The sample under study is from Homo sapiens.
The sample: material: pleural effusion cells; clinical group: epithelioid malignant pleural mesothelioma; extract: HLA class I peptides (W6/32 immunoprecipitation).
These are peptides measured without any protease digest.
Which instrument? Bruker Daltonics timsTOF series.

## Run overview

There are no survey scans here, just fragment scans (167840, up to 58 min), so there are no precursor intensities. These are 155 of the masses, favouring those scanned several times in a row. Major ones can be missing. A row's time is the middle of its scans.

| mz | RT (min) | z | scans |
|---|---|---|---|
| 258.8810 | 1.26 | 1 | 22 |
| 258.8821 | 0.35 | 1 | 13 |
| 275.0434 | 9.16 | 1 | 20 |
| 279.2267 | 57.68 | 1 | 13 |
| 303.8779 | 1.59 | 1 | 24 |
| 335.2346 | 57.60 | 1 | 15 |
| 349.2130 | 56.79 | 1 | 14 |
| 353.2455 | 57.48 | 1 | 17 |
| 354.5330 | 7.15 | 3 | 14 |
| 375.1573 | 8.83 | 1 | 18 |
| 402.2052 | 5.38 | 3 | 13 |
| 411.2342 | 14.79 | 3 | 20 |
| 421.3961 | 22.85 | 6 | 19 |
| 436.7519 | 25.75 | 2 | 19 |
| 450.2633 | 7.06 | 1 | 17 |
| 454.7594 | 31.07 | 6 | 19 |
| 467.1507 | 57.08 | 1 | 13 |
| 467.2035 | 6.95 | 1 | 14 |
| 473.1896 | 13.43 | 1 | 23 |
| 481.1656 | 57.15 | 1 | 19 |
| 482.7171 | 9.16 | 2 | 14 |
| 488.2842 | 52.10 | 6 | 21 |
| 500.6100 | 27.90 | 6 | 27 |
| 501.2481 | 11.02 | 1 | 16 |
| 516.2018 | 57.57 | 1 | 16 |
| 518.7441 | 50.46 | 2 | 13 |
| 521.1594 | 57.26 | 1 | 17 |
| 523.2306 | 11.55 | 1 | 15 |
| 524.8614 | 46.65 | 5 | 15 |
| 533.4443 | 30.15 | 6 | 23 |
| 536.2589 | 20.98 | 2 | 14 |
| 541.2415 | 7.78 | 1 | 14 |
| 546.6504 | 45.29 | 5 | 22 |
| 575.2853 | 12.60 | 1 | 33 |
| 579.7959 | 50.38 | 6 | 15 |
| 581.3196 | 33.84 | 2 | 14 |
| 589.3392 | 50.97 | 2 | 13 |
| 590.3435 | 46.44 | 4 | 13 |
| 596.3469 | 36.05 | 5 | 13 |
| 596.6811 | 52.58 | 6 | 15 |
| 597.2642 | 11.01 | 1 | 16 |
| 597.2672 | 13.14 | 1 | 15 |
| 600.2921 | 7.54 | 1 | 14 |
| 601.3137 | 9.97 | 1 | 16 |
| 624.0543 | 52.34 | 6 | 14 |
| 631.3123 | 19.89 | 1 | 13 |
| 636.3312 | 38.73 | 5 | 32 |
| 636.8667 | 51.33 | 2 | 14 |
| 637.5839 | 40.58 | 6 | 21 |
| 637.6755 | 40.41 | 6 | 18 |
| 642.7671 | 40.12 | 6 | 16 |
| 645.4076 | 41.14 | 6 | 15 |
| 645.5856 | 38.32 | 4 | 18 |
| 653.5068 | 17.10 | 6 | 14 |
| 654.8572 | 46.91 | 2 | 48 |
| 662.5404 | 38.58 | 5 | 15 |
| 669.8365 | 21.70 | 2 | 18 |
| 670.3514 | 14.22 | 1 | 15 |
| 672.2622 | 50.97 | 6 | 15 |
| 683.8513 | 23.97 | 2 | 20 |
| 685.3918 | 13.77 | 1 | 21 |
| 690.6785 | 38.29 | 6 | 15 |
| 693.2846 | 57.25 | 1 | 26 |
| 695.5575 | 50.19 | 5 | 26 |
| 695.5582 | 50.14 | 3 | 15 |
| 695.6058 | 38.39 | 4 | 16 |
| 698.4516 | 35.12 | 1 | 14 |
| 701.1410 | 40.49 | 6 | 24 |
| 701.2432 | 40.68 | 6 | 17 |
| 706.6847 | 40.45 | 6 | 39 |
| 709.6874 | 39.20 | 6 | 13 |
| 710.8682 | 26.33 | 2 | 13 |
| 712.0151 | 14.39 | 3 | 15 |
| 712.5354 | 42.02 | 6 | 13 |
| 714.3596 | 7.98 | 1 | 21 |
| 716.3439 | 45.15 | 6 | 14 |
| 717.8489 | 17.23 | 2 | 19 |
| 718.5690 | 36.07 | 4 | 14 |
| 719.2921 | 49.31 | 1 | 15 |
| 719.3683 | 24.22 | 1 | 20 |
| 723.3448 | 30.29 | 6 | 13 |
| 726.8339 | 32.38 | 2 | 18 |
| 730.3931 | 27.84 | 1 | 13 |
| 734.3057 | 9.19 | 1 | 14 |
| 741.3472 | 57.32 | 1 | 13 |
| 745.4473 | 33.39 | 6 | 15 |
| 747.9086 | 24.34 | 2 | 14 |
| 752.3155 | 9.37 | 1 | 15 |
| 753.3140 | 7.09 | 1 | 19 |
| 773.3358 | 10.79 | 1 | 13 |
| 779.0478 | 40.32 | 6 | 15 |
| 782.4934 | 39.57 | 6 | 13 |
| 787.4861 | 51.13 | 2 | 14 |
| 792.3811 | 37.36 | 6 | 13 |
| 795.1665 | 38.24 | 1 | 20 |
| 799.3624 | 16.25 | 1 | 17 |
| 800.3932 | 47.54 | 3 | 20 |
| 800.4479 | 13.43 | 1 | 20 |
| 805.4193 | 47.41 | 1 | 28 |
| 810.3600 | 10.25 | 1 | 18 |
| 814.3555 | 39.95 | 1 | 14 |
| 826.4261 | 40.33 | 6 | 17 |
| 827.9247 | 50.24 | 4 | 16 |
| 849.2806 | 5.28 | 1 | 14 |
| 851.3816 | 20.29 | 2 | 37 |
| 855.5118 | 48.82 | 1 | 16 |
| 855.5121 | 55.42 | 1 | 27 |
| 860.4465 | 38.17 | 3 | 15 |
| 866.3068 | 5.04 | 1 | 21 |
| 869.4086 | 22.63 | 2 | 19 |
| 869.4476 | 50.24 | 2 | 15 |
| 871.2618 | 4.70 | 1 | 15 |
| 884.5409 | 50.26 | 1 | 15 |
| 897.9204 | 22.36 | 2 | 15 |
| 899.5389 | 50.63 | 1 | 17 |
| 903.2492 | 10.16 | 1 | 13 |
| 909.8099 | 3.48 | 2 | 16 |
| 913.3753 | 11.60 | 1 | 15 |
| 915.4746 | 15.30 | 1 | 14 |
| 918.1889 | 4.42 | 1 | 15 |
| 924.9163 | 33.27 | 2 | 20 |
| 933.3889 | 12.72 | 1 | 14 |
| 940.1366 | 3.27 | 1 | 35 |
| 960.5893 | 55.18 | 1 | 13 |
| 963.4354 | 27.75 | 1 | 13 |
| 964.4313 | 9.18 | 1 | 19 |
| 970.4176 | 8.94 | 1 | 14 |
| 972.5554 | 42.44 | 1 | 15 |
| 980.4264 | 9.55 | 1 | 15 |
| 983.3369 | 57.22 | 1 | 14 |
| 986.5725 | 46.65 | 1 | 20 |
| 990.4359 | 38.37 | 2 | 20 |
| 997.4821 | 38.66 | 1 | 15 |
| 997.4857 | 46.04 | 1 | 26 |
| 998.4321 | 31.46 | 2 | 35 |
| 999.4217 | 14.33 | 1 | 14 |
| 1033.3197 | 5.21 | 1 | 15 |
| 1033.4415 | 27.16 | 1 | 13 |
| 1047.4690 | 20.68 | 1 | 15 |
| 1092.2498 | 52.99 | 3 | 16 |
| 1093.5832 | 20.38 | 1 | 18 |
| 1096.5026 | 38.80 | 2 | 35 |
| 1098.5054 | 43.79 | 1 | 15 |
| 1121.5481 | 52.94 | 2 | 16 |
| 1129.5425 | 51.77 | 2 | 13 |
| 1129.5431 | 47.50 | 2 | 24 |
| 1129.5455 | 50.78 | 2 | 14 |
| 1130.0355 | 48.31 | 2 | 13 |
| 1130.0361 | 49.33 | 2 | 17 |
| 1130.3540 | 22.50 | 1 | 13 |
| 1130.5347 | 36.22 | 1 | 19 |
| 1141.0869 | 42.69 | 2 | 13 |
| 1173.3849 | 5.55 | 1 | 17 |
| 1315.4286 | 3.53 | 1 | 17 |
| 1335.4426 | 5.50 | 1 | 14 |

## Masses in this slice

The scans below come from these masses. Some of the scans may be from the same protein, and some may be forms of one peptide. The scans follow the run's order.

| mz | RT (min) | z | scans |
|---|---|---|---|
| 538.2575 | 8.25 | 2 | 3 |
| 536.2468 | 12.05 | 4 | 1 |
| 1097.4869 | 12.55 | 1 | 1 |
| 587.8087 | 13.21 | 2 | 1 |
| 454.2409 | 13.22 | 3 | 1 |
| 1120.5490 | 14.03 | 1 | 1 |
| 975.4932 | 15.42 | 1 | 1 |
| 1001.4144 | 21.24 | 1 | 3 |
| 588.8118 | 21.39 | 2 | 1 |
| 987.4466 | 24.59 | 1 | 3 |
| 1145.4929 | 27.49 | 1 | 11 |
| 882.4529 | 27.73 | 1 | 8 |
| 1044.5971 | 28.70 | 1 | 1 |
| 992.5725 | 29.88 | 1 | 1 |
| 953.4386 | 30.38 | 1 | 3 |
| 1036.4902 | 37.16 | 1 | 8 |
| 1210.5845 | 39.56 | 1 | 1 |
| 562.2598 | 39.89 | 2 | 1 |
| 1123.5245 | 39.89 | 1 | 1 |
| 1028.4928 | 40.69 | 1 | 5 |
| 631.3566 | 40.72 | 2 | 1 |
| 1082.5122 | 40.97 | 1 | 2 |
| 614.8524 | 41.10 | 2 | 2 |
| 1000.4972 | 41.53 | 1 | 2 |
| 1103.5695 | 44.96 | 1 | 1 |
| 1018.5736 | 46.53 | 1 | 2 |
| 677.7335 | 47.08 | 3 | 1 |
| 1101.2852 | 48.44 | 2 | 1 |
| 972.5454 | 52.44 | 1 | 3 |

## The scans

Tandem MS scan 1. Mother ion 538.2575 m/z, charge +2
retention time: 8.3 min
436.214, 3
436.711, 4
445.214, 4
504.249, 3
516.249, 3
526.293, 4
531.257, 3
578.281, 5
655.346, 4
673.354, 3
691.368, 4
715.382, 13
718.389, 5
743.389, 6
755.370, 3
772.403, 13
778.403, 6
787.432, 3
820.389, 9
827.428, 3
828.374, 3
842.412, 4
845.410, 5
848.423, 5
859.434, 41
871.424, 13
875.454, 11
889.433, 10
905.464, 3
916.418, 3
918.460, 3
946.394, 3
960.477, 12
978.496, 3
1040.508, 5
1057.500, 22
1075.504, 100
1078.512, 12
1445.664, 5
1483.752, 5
Leading candidate: DTSGPRKEW
Confidence: confident
Next best: none
Labelled peaks:
- 436.21: b8 2+
- 715.38: y5
- 755.37: y6-NH3
- 772.40: y6
- 842.41: y7-NH3
- 859.43: y7
- 871.42: b8
- 960.48: y8
- 1075.50: precursor

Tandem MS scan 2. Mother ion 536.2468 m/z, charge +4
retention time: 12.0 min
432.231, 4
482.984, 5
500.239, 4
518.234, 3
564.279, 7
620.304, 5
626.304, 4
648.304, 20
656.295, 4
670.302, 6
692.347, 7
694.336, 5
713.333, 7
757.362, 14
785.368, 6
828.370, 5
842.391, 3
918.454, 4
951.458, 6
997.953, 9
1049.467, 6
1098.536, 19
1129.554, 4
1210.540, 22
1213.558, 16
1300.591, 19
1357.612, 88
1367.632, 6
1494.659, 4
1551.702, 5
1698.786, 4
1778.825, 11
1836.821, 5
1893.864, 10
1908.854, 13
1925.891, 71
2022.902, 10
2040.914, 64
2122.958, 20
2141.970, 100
Leading candidate: TDARFGHGSDYSRQQNRF
Confidence: confident
Next best: none
Labelled peaks:
- 432.23: int ARFG
- 564.28: y4
- 620.30: a6
- 648.30: b6
- 670.30: y11-H2O 2+
- 692.35: y5
- 757.36: a7
- 785.37: b7
- 842.39: b8
- 918.45: y7-NH3
- 1098.54: y8
- 1213.56: y9
- 1300.59: y10
- 1357.61: y11
- 1494.66: y12
- 1551.70: y13
- 1698.79: y14
- 1836.82: y15-H2O
- 1908.85: y16-NH3
- 1925.89: y16
- 2022.90: y17-H2O
- 2040.91: y17
- 2141.97: precursor

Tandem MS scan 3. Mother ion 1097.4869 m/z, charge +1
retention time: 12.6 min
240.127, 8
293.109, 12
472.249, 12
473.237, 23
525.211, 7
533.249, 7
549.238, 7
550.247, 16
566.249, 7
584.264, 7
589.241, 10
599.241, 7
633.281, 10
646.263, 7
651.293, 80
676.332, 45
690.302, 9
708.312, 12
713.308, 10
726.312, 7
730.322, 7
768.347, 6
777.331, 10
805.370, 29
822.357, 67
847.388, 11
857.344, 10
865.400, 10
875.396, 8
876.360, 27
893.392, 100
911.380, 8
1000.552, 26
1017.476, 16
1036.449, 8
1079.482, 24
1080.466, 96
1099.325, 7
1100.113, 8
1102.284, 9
Leading candidate: YEEKTGNAW
Confidence: confident
Next best: none
Labelled peaks:
- 293.11: b2
- 550.25: b4
- 633.28: b5-H2O
- 651.29: b5
- 676.33: y6
- 690.30: b6-H2O
- 708.31: b6
- 805.37: y7
- 822.36: b7
- 865.40: a8
- 875.40: b8-H2O
- 876.36: b8-NH3
- 893.39: b8
- 1079.48: precursor-H2O
- 1080.47: precursor-NH3

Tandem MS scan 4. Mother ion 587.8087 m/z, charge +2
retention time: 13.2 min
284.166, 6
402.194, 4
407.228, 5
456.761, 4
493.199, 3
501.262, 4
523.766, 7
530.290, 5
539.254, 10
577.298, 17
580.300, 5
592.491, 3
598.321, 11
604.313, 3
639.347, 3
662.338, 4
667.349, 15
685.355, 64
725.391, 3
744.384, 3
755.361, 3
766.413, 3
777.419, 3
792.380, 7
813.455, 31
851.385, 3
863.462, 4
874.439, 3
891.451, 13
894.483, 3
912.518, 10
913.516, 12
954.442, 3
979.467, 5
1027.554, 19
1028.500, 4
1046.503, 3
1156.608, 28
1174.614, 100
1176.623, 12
Leading candidate: FDVKSGSAVHK
Confidence: confident
Next best: none
Labelled peaks:
- 284.17: y2
- 407.23: y8 2+
- 456.76: y9 2+
- 577.30: b5
- 580.30: y6-H2O
- 598.32: y6
- 667.35: y7-H2O
- 685.36: y7
- 792.38: b8
- 813.46: y8
- 863.46: a9
- 874.44: b9-NH3
- 891.45: b9
- 894.48: y9-H2O
- 912.52: y9
- 1027.55: y10
- 1028.50: b10
- 1174.61: precursor

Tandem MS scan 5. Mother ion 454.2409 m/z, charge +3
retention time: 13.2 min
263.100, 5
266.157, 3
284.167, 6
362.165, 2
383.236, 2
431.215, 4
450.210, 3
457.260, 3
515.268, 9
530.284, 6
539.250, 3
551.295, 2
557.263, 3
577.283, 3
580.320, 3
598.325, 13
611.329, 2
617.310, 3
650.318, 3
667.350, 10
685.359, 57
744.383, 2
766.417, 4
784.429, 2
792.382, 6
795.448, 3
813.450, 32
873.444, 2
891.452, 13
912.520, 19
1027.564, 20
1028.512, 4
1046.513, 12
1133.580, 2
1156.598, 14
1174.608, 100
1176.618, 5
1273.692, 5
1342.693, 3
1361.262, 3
Against scan 4, this peptide measures about 186.10 Da heavier. Shared peaks include that scan's y2, y6, y7, y8 and y9.
Leading candidate: SVFDVKSGSAVHK
Confidence: confident
Next best: none
Labelled peaks:
- 263.10: int FD
- 266.16: y2-H2O
- 284.17: y2
- 362.17: int VFD
- 383.24: y3
- 580.32: y6-H2O
- 598.33: y6
- 667.35: y7-H2O
- 685.36: y7
- 795.45: y8-H2O
- 813.45: y8
- 912.52: y9
- 1156.60: y11-H2O
- 1174.61: y11
- 1273.69: y12

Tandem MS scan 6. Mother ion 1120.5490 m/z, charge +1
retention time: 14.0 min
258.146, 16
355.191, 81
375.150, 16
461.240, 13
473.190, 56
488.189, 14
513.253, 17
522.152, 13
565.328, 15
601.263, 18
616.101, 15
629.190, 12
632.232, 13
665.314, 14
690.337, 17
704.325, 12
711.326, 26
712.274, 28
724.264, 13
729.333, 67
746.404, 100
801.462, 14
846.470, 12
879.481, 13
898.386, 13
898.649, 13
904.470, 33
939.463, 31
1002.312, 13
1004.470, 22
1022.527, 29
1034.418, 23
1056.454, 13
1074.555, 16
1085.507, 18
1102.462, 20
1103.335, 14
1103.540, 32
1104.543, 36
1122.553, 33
Leading candidate: SEGTPEKPLY
Confidence: confident
Next best: none
Labelled peaks:
- 355.19: int PEK
- 375.15: b4
- 565.33: int PEKPL
- 711.33: b7-H2O
- 729.33: b7
- 746.40: y6
- 904.47: y8
- 939.46: b9
- 1103.54: precursor-NH3
- 1104.54: precursor-NH3 13C

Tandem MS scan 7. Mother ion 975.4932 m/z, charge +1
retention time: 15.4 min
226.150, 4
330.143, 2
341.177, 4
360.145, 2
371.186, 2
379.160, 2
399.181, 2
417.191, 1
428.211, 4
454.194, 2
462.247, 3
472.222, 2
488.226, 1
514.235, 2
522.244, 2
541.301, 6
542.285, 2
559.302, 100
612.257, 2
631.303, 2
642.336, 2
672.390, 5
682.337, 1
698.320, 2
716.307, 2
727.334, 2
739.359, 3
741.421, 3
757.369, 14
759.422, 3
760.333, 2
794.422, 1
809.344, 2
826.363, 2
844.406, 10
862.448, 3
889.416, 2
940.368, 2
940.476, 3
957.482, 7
Leading candidate: SESIPKDSL
Confidence: confident
Next best: none
Labelled peaks:
- 226.15: int PK
- 341.18: int PKD
- 399.18: b4-H2O
- 417.19: b4
- 428.21: int PKDS
- 462.25: y4
- 514.24: b5
- 541.30: y5-H2O
- 542.29: y5-NH3
- 559.30: y5
- 642.34: b6
- 672.39: y6
- 739.36: b7-H2O
- 741.42: y7-H2O
- 757.37: b7
- 759.42: y7
- 826.36: b8-H2O
- 844.41: b8
- 957.48: precursor-H2O

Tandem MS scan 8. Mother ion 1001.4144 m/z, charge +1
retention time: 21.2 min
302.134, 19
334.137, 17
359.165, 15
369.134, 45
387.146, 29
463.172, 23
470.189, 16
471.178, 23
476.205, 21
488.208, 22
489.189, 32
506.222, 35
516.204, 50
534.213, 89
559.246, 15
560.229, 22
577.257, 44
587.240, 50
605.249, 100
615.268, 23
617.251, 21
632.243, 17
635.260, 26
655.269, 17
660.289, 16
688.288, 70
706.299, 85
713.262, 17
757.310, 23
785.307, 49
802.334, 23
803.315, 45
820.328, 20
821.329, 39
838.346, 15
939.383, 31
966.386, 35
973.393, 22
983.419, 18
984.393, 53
Leading candidate: EAADFATNY
Confidence: confident
Next best: none
Labelled peaks:
- 334.14: int ADF
- 369.13: b4-H2O
- 387.15: b4
- 506.22: a5
- 516.20: b5-H2O
- 534.21: b5
- 577.26: a6
- 587.24: b6-H2O
- 605.25: b6
- 615.27: y5
- 688.29: b7-H2O
- 706.30: b7
- 713.26: y6-NH3
- 802.33: b8-H2O
- 803.32: b8-NH3
- 820.33: b8

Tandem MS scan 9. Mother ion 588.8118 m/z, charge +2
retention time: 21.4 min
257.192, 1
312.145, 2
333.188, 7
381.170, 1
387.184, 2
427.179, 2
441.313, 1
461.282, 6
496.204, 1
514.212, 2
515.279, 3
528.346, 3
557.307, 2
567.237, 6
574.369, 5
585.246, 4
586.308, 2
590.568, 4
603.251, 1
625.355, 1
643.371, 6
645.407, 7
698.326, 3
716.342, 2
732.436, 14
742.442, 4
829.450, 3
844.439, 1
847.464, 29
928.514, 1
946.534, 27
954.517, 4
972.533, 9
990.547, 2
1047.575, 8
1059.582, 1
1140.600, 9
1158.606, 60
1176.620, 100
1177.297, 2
Leading candidate: ETVDSALKKW
Confidence: confident
Next best: none
Labelled peaks:
- 257.19: int KK
- 333.19: y2
- 387.18: int DSAL
- 427.18: b4-H2O
- 441.31: int ALKK
- 461.28: y3
- 514.21: b5-H2O
- 515.28: y9-H2O 2+
- 574.37: y4
- 585.25: b6-H2O
- 603.25: b6
- 645.41: y5
- 698.33: b7-H2O
- 716.34: b7
- 732.44: y6
- 829.45: y7-H2O
- 844.44: b8
- 847.46: y7
- 928.51: y8-H2O
- 946.53: y8
- 954.52: b9-H2O
- 972.53: b9
- 1047.58: y9
- 1176.62: precursor

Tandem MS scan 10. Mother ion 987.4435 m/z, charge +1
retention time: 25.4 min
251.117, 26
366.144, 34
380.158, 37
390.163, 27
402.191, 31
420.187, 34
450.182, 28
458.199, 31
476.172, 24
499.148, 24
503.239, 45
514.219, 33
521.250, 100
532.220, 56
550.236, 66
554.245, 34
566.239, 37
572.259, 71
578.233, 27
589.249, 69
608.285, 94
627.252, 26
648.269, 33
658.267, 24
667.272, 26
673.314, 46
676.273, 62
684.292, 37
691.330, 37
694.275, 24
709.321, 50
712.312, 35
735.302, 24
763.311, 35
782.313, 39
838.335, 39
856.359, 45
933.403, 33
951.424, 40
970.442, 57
Leading candidate: MFTSTGSSGL
Confidence: confident
Next best: none
Labelled peaks:
- 251.12: a2
- 380.16: b3
- 402.19: y5-H2O
- 503.24: y6-H2O
- 521.25: y6
- 550.24: b5-H2O
- 608.29: y7
- 684.29: a7
- 691.33: y8-H2O
- 694.28: b7-H2O
- 709.32: y8
- 712.31: b7
- 838.34: b9-H2O
- 856.36: b9
- 970.44: precursor-NH3

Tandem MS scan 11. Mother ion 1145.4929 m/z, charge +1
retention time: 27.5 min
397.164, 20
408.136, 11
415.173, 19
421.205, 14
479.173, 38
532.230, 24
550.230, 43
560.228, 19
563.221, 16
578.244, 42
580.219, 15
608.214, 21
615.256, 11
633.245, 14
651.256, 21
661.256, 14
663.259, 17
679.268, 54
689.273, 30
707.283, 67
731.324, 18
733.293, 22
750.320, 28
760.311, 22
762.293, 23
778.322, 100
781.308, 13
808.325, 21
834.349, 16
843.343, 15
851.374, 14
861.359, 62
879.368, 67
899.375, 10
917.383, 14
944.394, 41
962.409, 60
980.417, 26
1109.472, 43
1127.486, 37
Leading candidate: EVADYEATTF
Confidence: confident
Next best: none
Labelled peaks:
- 408.14: int DYE
- 421.21: y4-H2O
- 479.17: int ADYE
- 560.23: b5-H2O
- 578.24: b5
- 689.27: b6-H2O
- 707.28: b6
- 731.32: y6
- 750.32: a7
- 760.31: b7-H2O
- 778.32: b7
- 851.37: a8
- 861.36: b8-H2O
- 879.37: b8
- 899.38: y8-H2O
- 917.38: y8
- 962.41: b9-H2O
- 980.42: b9
- 1127.49: precursor-H2O

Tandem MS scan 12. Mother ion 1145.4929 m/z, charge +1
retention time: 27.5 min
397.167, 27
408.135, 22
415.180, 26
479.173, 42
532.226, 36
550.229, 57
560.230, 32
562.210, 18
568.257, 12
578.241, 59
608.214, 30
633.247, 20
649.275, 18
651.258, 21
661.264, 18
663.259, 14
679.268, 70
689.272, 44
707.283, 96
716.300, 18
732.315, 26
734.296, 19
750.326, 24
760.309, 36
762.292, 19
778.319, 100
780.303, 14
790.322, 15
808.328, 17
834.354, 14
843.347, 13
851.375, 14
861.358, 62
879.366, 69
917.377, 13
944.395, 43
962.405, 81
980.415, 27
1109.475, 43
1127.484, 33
The same precursor as scan 11 and at about the same time. The peaks in common include that scan's b5, b6, b7, b8, b9 and y8.
Leading candidate: EVADYEATTF
Confidence: confident
Next best: none
Labelled peaks:
- 408.14: int DYE
- 415.18: b4
- 479.17: int ADYE
- 560.23: b5-H2O
- 568.26: y5
- 578.24: b5
- 689.27: b6-H2O
- 707.28: b6
- 750.33: a7
- 760.31: b7-H2O
- 778.32: b7
- 851.38: a8
- 861.36: b8-H2O
- 879.37: b8
- 917.38: y8
- 962.41: b9-H2O
- 980.42: b9
- 1127.48: precursor-H2O

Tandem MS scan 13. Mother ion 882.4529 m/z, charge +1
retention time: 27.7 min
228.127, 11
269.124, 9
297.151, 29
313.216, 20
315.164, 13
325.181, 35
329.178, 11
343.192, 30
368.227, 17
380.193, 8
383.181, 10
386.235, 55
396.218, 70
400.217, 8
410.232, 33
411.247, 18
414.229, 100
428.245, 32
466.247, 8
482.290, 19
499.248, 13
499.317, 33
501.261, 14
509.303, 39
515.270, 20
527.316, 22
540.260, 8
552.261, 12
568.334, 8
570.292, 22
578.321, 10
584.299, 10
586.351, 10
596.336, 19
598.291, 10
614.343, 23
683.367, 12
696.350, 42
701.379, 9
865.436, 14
Leading candidate: SVVGAISSY
Confidence: likely
Next best: QITALSSY (unlikely)
Labelled peaks under the best match:
- 228.13: int VGA
- 325.18: b4-H2O
- 329.18: int GAIS
- 343.19: b4
- 386.24: a5
- 396.22: b5-H2O
- 414.23: b5
- 499.32: a6
- 509.30: b6-H2O
- 527.32: b6
- 540.26: y5
- 586.35: a7
- 596.34: b7-H2O
- 614.34: b7
- 683.37: b8-H2O
- 696.35: y7
- 701.38: b8

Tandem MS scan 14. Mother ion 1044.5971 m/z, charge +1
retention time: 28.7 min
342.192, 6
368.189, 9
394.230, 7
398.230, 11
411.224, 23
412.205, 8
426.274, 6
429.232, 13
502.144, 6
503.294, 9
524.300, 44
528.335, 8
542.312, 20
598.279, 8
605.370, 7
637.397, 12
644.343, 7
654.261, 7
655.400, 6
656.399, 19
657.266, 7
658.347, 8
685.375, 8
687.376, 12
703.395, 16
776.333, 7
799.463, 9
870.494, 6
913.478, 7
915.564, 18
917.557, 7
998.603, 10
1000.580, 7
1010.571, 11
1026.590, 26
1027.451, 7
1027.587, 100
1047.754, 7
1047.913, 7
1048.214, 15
Leading candidate: EVISLINTR
Confidence: confident
Next best: none
Labelled peaks:
- 342.19: b3
- 411.22: b4-H2O
- 429.23: b4
- 503.29: y4
- 524.30: b5-H2O
- 542.31: b5
- 637.40: b6-H2O
- 655.40: b6
- 685.38: y6-H2O
- 703.40: y6
- 799.46: y7-NH3
- 870.49: b8
- 915.56: y8
- 1026.59: precursor-H2O
- 1027.59: precursor-NH3

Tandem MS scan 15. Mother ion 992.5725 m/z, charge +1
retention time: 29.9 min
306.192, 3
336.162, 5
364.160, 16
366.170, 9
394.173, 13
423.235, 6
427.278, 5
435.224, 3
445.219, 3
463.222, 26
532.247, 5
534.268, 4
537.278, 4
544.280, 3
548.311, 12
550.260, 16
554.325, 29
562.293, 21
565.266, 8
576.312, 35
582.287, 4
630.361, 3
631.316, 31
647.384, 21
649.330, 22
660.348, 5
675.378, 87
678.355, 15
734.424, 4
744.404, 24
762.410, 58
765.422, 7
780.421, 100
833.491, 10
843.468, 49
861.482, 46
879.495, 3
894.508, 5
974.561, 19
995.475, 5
Leading candidate: VLPEHVSVL
Confidence: confident
Next best: none
Labelled peaks:
- 364.16: int PEH
- 366.17: int EHV
- 423.24: int HVSV
- 463.22: int PEHV
- 548.31: a5
- 550.26: int PEHVS
- 554.33: y5
- 576.31: b5
- 647.38: a6
- 649.33: int PEHVSV
- 675.38: b6
- 734.42: a7
- 744.40: b7-H2O
- 762.41: b7
- 780.42: y7
- 833.49: a8
- 843.47: b8-H2O
- 861.48: b8
- 974.56: precursor-H2O

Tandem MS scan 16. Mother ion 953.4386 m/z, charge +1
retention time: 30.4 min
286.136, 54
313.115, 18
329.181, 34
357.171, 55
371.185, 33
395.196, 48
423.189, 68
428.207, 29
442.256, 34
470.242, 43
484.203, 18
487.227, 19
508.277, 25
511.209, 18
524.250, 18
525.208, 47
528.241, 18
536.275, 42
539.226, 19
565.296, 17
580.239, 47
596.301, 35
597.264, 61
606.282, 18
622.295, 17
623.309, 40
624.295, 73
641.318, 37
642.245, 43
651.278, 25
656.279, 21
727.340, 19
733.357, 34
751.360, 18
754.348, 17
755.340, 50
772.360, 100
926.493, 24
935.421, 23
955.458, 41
Leading candidate: GEVALGNMY
Confidence: confident
Next best: none
Labelled peaks:
- 286.14: b3
- 313.12: y2
- 329.18: a4
- 357.17: b4
- 580.24: y5-NH3
- 597.26: y5
- 623.31: b7-H2O
- 624.30: b7-NH3
- 641.32: b7
- 651.28: y6-NH3
- 754.35: b8-H2O
- 755.34: b8-NH3
- 772.36: b8
- 935.42: precursor-H2O

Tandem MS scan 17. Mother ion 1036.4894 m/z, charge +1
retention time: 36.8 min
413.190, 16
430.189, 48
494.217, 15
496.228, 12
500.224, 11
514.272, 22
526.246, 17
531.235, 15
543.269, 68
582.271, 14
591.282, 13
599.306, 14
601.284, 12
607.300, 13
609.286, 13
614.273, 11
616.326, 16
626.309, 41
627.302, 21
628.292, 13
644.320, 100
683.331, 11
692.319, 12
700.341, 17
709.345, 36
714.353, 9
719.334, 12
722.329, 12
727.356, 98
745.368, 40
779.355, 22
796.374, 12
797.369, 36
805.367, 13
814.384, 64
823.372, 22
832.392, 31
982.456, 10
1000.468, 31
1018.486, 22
Leading candidate: NVTDLTTSW
Confidence: confident
Next best: none
Labelled peaks:
- 430.19: b4
- 494.22: y4
- 526.25: b5-NH3
- 543.27: b5
- 607.30: y5
- 616.33: a6
- 626.31: b6-H2O
- 627.30: b6-H2O 13C
- 644.32: b6
- 722.33: y6
- 727.36: b7-H2O
- 745.37: b7
- 805.37: y7-H2O
- 814.38: b8-H2O
- 823.37: y7
- 832.39: b8

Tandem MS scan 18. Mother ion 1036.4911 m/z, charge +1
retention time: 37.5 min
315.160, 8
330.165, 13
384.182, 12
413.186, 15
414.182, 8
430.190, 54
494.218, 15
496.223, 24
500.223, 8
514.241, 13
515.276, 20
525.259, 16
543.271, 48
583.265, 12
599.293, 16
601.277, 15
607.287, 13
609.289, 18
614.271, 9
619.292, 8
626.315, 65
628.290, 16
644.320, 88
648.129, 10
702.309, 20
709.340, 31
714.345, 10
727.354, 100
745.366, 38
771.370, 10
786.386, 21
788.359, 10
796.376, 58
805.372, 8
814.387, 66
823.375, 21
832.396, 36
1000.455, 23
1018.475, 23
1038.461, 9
The same precursor as scan 17. Recurring here: scan 17's b4, b5, b6, b7, b8, y4 and y7.
Leading candidate: NVTDLTTSW
Confidence: confident
Next best: none
Labelled peaks:
- 315.16: b3
- 330.17: int TDL
- 430.19: b4
- 494.22: y4
- 515.28: a5
- 525.26: b5-H2O
- 543.27: b5
- 626.32: b6-H2O
- 644.32: b6
- 727.35: b7-H2O
- 745.37: b7
- 805.37: y7-H2O
- 814.39: b8-H2O
- 823.38: y7
- 832.40: b8
- 1018.48: precursor-H2O

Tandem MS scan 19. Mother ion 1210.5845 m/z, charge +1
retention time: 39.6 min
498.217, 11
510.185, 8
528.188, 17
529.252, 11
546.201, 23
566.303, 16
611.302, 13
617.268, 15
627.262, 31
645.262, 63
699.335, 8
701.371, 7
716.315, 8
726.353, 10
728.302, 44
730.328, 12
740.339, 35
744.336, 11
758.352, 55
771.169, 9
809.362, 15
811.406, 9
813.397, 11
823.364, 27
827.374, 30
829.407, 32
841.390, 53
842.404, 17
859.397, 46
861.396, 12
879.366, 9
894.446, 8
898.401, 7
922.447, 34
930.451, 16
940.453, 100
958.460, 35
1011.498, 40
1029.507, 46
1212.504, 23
Leading candidate: ETAEDVLTVAY
Confidence: confident
Next best: none
Labelled peaks:
- 528.19: b5-H2O
- 546.20: b5
- 566.30: y5
- 617.27: a6
- 627.26: b6-H2O
- 645.26: b6
- 740.34: b7-H2O
- 758.35: b7
- 841.39: b8-H2O
- 842.40: b8-H2O 13C
- 859.40: b8
- 940.45: b9-H2O
- 958.46: b9
- 1011.50: b10-H2O
- 1029.51: b10

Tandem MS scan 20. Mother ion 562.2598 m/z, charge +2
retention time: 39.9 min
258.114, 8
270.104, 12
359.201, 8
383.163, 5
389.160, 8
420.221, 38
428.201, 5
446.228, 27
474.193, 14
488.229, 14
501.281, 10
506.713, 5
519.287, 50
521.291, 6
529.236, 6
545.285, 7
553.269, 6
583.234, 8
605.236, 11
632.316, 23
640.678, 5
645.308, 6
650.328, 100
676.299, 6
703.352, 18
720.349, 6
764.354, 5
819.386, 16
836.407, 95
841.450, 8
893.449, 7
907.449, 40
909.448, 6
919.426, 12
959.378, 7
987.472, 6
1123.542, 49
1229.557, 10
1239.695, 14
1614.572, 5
Leading candidate: DTAWMVKSW
Confidence: confident
Next best: none
Labelled peaks:
- 270.10: b3-H2O
- 389.16: int AWM
- 420.22: y3
- 474.19: b4
- 488.23: int AWMV
- 501.28: y4-H2O
- 519.29: y4
- 545.29: int WMVK
- 605.24: b5
- 632.32: y5-H2O
- 650.33: y5
- 819.39: y6-NH3
- 836.41: y6
- 907.45: y7
- 919.43: b8

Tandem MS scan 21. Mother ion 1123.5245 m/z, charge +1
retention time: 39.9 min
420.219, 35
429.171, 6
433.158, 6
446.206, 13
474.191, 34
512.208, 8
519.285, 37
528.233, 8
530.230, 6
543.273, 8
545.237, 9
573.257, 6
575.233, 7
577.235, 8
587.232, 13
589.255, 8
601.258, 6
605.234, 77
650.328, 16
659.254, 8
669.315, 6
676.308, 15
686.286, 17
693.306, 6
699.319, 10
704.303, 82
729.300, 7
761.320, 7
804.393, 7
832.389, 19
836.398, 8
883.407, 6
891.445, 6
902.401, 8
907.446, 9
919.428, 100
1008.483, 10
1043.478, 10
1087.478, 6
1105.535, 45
Same neutral mass as scan 20, in a different charge state and at about the same time. Recurring here: that scan's b4, b5, b8, y3, y4, y5, y6 and y7.
Leading candidate: DTAWMVKSW
Confidence: confident
Next best: none
Labelled peaks:
- 420.22: y3
- 474.19: b4
- 519.29: y4
- 577.24: a5
- 587.23: b5-H2O
- 605.23: b5
- 650.33: y5
- 676.31: a6
- 686.29: b6-H2O
- 704.30: b6
- 804.39: a7
- 832.39: b7
- 836.40: y6
- 902.40: b8-NH3
- 907.45: y7
- 919.43: b8
- 1008.48: y8

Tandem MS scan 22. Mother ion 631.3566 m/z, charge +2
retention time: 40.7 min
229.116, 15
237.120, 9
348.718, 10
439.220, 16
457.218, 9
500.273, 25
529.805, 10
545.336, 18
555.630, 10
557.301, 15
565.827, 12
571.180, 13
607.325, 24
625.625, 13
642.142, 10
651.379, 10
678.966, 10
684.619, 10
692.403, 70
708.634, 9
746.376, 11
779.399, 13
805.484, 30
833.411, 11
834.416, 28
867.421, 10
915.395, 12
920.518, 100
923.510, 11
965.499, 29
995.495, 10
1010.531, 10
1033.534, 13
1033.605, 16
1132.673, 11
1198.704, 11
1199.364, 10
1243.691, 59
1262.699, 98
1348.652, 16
Leading candidate: EVIDIFKIER
Confidence: confident
Next best: none
Labelled peaks:
- 229.12: b2
- 439.22: b4-H2O
- 457.22: b4
- 545.34: y4
- 692.40: y5
- 805.48: y6
- 920.52: y7
- 1033.61: y8
- 1132.67: y9

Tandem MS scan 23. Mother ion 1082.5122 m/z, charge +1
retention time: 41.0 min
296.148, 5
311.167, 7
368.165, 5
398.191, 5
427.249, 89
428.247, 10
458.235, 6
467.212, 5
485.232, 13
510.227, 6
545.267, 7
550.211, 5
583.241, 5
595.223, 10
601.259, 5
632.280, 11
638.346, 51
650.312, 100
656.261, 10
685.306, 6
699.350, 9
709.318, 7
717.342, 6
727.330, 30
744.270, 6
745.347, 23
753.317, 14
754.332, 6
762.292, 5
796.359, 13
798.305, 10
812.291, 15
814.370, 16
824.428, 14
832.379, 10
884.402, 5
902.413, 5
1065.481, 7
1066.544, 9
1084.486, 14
Leading candidate: EEWPNPPTL
Confidence: confident
Next best: none
Labelled peaks:
- 427.25: y4
- 428.25: y4 13C
- 638.35: y6
- 656.26: b5
- 753.32: b6
- 754.33: b6 13C
- 824.43: y7
- 1065.48: precursor-NH3

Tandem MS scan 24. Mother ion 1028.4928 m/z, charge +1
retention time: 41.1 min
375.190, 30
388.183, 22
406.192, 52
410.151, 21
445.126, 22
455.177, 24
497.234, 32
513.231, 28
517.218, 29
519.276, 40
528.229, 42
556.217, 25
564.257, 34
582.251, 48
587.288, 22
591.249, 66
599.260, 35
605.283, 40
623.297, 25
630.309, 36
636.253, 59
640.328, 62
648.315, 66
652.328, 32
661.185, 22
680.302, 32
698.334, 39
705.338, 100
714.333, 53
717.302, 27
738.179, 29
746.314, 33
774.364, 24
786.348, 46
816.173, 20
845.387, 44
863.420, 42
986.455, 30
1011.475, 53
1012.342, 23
Leading candidate: EIYLEGSAF
Confidence: confident
Next best: none
Labelled peaks:
- 406.19: b3
- 519.28: b4
- 605.28: y6-H2O
- 623.30: y6
- 630.31: b5-H2O
- 648.32: b5
- 705.34: b6
- 774.36: b7-H2O
- 786.35: y7
- 845.39: b8-H2O
- 863.42: b8

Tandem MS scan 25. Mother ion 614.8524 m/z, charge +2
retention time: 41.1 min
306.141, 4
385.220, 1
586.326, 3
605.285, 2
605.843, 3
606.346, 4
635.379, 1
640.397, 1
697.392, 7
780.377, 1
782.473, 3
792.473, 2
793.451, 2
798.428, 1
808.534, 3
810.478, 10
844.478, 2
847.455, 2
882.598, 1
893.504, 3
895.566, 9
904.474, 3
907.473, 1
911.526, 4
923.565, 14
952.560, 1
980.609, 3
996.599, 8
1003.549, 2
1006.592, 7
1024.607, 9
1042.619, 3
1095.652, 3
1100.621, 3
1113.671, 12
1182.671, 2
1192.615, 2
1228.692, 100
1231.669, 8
Leading candidate: DIRPSKLLTW
Confidence: confident
Next best: none
Labelled peaks:
- 306.14: y2
- 385.22: b3
- 605.84: precursor-H2O 2+
- 606.35: precursor-NH3 2+
- 640.40: int PSKLLT
- 697.39: b6
- 782.47: a7
- 792.47: b7-H2O
- 793.45: b7-NH3
- 810.48: b7
- 844.48: y7
- 895.57: a8
- 923.57: b8
- 1006.59: b9-H2O
- 1024.61: b9
- 1095.65: y9-H2O
- 1113.67: y9
- 1228.69: precursor

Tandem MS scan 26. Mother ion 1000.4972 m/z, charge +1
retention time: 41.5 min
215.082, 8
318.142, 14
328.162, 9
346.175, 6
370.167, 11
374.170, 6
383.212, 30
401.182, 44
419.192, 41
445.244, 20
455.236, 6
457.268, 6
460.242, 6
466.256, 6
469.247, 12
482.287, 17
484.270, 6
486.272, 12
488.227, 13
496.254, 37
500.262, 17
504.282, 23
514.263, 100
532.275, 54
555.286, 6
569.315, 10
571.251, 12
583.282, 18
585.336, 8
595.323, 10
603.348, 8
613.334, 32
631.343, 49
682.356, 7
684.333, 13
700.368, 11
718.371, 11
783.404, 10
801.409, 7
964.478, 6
Leading candidate: SVMTLVSTY
Confidence: confident
Next best: none
Labelled peaks:
- 318.14: b3
- 328.16: int MTL-H2O
- 346.18: int MTL
- 370.17: y3
- 401.18: b4-H2O
- 419.19: b4
- 445.24: int VMTL
- 504.28: a5
- 514.26: b5-H2O
- 532.28: b5
- 603.35: a6
- 613.33: b6-H2O
- 631.34: b6
- 700.37: b7-H2O
- 718.37: b7
- 801.41: b8-H2O

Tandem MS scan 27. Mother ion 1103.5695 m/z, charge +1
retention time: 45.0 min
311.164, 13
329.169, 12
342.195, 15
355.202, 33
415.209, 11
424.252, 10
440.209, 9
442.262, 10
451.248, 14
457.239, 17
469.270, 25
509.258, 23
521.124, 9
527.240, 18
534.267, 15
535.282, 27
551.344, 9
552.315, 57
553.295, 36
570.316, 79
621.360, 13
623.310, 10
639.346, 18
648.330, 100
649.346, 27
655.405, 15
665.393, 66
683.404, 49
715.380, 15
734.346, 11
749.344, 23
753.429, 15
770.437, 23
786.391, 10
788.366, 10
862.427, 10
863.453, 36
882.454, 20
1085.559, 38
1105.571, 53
Leading candidate: QIINTISEW
Confidence: confident
Next best: none
Labelled peaks:
- 442.26: int IINT
- 469.27: b4
- 552.32: b5-H2O
- 553.30: b5-NH3
- 570.32: b5
- 655.41: a6
- 665.39: b6-H2O
- 683.40: b6
- 749.34: y6
- 770.44: b7
- 862.43: y7
- 882.45: b8-NH3
- 1085.56: precursor-H2O

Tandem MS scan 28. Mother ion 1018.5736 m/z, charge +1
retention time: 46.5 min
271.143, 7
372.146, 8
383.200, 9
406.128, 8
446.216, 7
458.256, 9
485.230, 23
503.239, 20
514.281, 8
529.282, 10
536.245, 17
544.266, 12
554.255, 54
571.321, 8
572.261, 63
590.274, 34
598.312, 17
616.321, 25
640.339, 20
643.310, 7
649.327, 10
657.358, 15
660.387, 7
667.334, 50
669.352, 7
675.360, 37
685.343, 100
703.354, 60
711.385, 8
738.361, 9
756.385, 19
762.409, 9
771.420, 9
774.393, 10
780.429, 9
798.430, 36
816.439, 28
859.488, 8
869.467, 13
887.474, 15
Leading candidate: SISASSGLIAL
Confidence: probable
Next best: none
Labelled peaks:
- 446.22: b5
- 572.26: b7-H2O
- 590.27: b7
- 660.39: y7
- 675.36: a8
- 685.34: b8-H2O
- 703.35: b8
- 798.43: b9-H2O
- 816.44: b9
- 859.49: a10
- 869.47: b10-H2O
- 887.47: b10

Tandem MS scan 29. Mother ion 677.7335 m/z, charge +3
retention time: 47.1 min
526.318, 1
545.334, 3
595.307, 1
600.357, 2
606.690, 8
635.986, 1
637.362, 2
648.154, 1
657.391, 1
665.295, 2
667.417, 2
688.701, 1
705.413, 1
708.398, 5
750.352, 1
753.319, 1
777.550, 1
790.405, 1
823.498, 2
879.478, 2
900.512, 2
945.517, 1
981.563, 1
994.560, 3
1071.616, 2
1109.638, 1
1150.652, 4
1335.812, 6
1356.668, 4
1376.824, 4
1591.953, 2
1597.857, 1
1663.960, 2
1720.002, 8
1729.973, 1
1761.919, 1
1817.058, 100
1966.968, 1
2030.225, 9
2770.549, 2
Leading candidate: TLPGASKLLGVGTKYLGSRI
Confidence: probable
Next best: none
Labelled peaks:
- 545.33: y5
- 637.36: b7-H2O
- 708.40: y6
- 900.51: y18-NH3 2+
- 994.56: y9
- 1150.65: y11
- 1376.82: y13
- 1591.95: y15
- 1720.00: y17
- 1817.06: y18

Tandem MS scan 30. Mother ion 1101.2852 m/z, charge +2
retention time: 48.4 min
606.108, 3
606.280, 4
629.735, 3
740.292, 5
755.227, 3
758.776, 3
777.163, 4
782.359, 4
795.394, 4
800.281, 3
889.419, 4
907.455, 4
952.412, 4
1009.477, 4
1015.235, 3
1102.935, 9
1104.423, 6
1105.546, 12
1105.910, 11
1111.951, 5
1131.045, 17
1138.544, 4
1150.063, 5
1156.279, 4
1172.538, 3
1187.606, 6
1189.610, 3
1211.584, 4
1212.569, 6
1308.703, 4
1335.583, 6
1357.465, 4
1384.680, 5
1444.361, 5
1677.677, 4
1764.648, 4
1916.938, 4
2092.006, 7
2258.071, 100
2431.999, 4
Leading candidate: no peptide assigned

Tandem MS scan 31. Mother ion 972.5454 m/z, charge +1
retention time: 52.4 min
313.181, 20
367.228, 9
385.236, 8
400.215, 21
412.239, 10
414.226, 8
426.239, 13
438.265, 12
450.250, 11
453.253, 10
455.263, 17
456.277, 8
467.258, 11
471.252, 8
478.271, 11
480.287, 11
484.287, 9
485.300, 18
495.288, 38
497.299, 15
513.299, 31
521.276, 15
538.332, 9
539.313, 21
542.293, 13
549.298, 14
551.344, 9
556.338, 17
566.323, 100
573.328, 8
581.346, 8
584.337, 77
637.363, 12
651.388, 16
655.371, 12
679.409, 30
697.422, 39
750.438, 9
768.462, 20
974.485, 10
Leading candidate: TVAQLAIAW
Confidence: confident
Next best: none
Labelled peaks:
- 313.18: int AQL
- 400.22: b4
- 485.30: a5
- 495.29: b5-H2O
- 513.30: b5
- 556.34: a6
- 566.32: b6-H2O
- 573.33: y5
- 584.34: b6
- 679.41: b7-H2O
- 697.42: b7
- 750.44: b8-H2O
- 768.46: b8

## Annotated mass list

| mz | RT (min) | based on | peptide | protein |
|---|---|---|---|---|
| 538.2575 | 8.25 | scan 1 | DTSGPRKEW | SLTM |
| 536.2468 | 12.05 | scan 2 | TDARFGHGSDYSRQQNRF | SLTM |
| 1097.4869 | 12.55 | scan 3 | YEEKTGNAW | PARP1 |
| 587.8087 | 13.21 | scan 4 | FDVKSGSAVHK | UTP4 |
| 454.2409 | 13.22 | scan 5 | SVFDVKSGSAVHK | UTP4 |
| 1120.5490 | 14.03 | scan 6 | SEGTPEKPLY | MARCHF6 |
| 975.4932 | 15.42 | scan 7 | SESIPKDSL | PARP1 |
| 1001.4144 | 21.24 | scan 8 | EAADFATNY | MICAL2 |
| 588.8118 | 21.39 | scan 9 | ETVDSALKKW | RND1 |
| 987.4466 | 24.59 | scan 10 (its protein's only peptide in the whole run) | MFTSTGSSGL | UBAC2 (rests on one peptide) |
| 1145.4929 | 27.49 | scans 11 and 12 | EVADYEATTF | SSR3 |
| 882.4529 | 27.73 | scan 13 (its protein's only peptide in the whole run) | SVVGAISSY (uncertain) | XYLB, if the peptide is right (rests on one peptide) |
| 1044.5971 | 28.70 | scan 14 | EVISLINTR | FAF2 |
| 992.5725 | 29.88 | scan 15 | VLPEHVSVL | EPM2AIP1 |
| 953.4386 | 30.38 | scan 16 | GEVALGNMY | PARP1 |
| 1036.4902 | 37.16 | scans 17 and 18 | NVTDLTTSW | MICAL2 |
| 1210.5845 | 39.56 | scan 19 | ETAEDVLTVAY | KCNAB3 |
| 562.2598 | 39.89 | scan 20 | DTAWMVKSW | MICAL2 |
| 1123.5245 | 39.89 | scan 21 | DTAWMVKSW | MICAL2 |
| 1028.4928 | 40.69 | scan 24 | EIYLEGSAF | RND1 |
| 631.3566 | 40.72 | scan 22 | EVIDIFKIER | PARP1 |
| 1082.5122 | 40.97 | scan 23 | EEWPNPPTL | FAF2 |
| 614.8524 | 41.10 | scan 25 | DIRPSKLLTW | MICAL2 |
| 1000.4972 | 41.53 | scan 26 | SVMTLVSTY | SSR3 |
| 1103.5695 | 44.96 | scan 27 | QIINTISEW | EPM2AIP1 |
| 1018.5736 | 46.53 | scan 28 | SISASSGLIAL | SSR3 |
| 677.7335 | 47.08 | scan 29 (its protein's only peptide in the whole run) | TLPGASKLLGVGTKYLGSRI | GBP4 (rests on one peptide) |
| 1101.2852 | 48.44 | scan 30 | unlabelled | - |
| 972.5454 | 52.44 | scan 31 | TVAQLAIAW | KCNAB3 |

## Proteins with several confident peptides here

- Scans 1 and 2: 2 peptides of SAFB-like transcription modulator (SLTM, Q9NWH9). These scans cover residues 751-768 and 960-968 of its 1034 residues.
- Scans 3, 7, 16 and 22: 4 peptides of Poly [ADP-ribose] polymerase 1 (PARP1, P09874). These scans cover residues 25-33, 618-626, 832-841 and 922-930 of its 1014 residues.
- Scans 4 and 5: 2 peptides of U3 small nucleolar RNA-associated protein 4 homolog (UTP4, Q969X6). These scans cover residues 169-181 of its 686 residues.
- Scans 8, 17, 18, 20, 21 and 25: 4 peptides of [F-actin]-monooxygenase MICAL2 (MICAL2, O94851). These scans cover residues 341-349, 420-428, 516-525 and 537-545 of its 1957 residues.
- Scans 9 and 24: 2 peptides of Rho-related GTP-binding protein Rho6 (RND1, Q92730). These scans cover residues 98-107 and 162-170 of its 232 residues.
- Scans 11, 12, 26 and 28: 3 peptides of Translocon-associated protein subunit gamma (SSR3, Q9UNL2). These scans cover residues 63-71, 127-136 and 169-179 of its 185 residues.
- Scans 14 and 23: 2 peptides of FAS-associated factor 2 (FAF2, Q96CS3). These scans cover residues 197-205 and 418-426 of its 445 residues.
- Scans 15 and 27: 2 peptides of EPM2A-interacting protein 1 (EPM2AIP1, Q7L775). These scans cover residues 132-140 and 296-304 of its 607 residues.
- Scans 19 and 31: 2 peptides of Voltage-gated potassium channel subunit beta-3 (KCNAB3, O43448). These scans cover residues 108-118 and 343-351 of its 404 residues.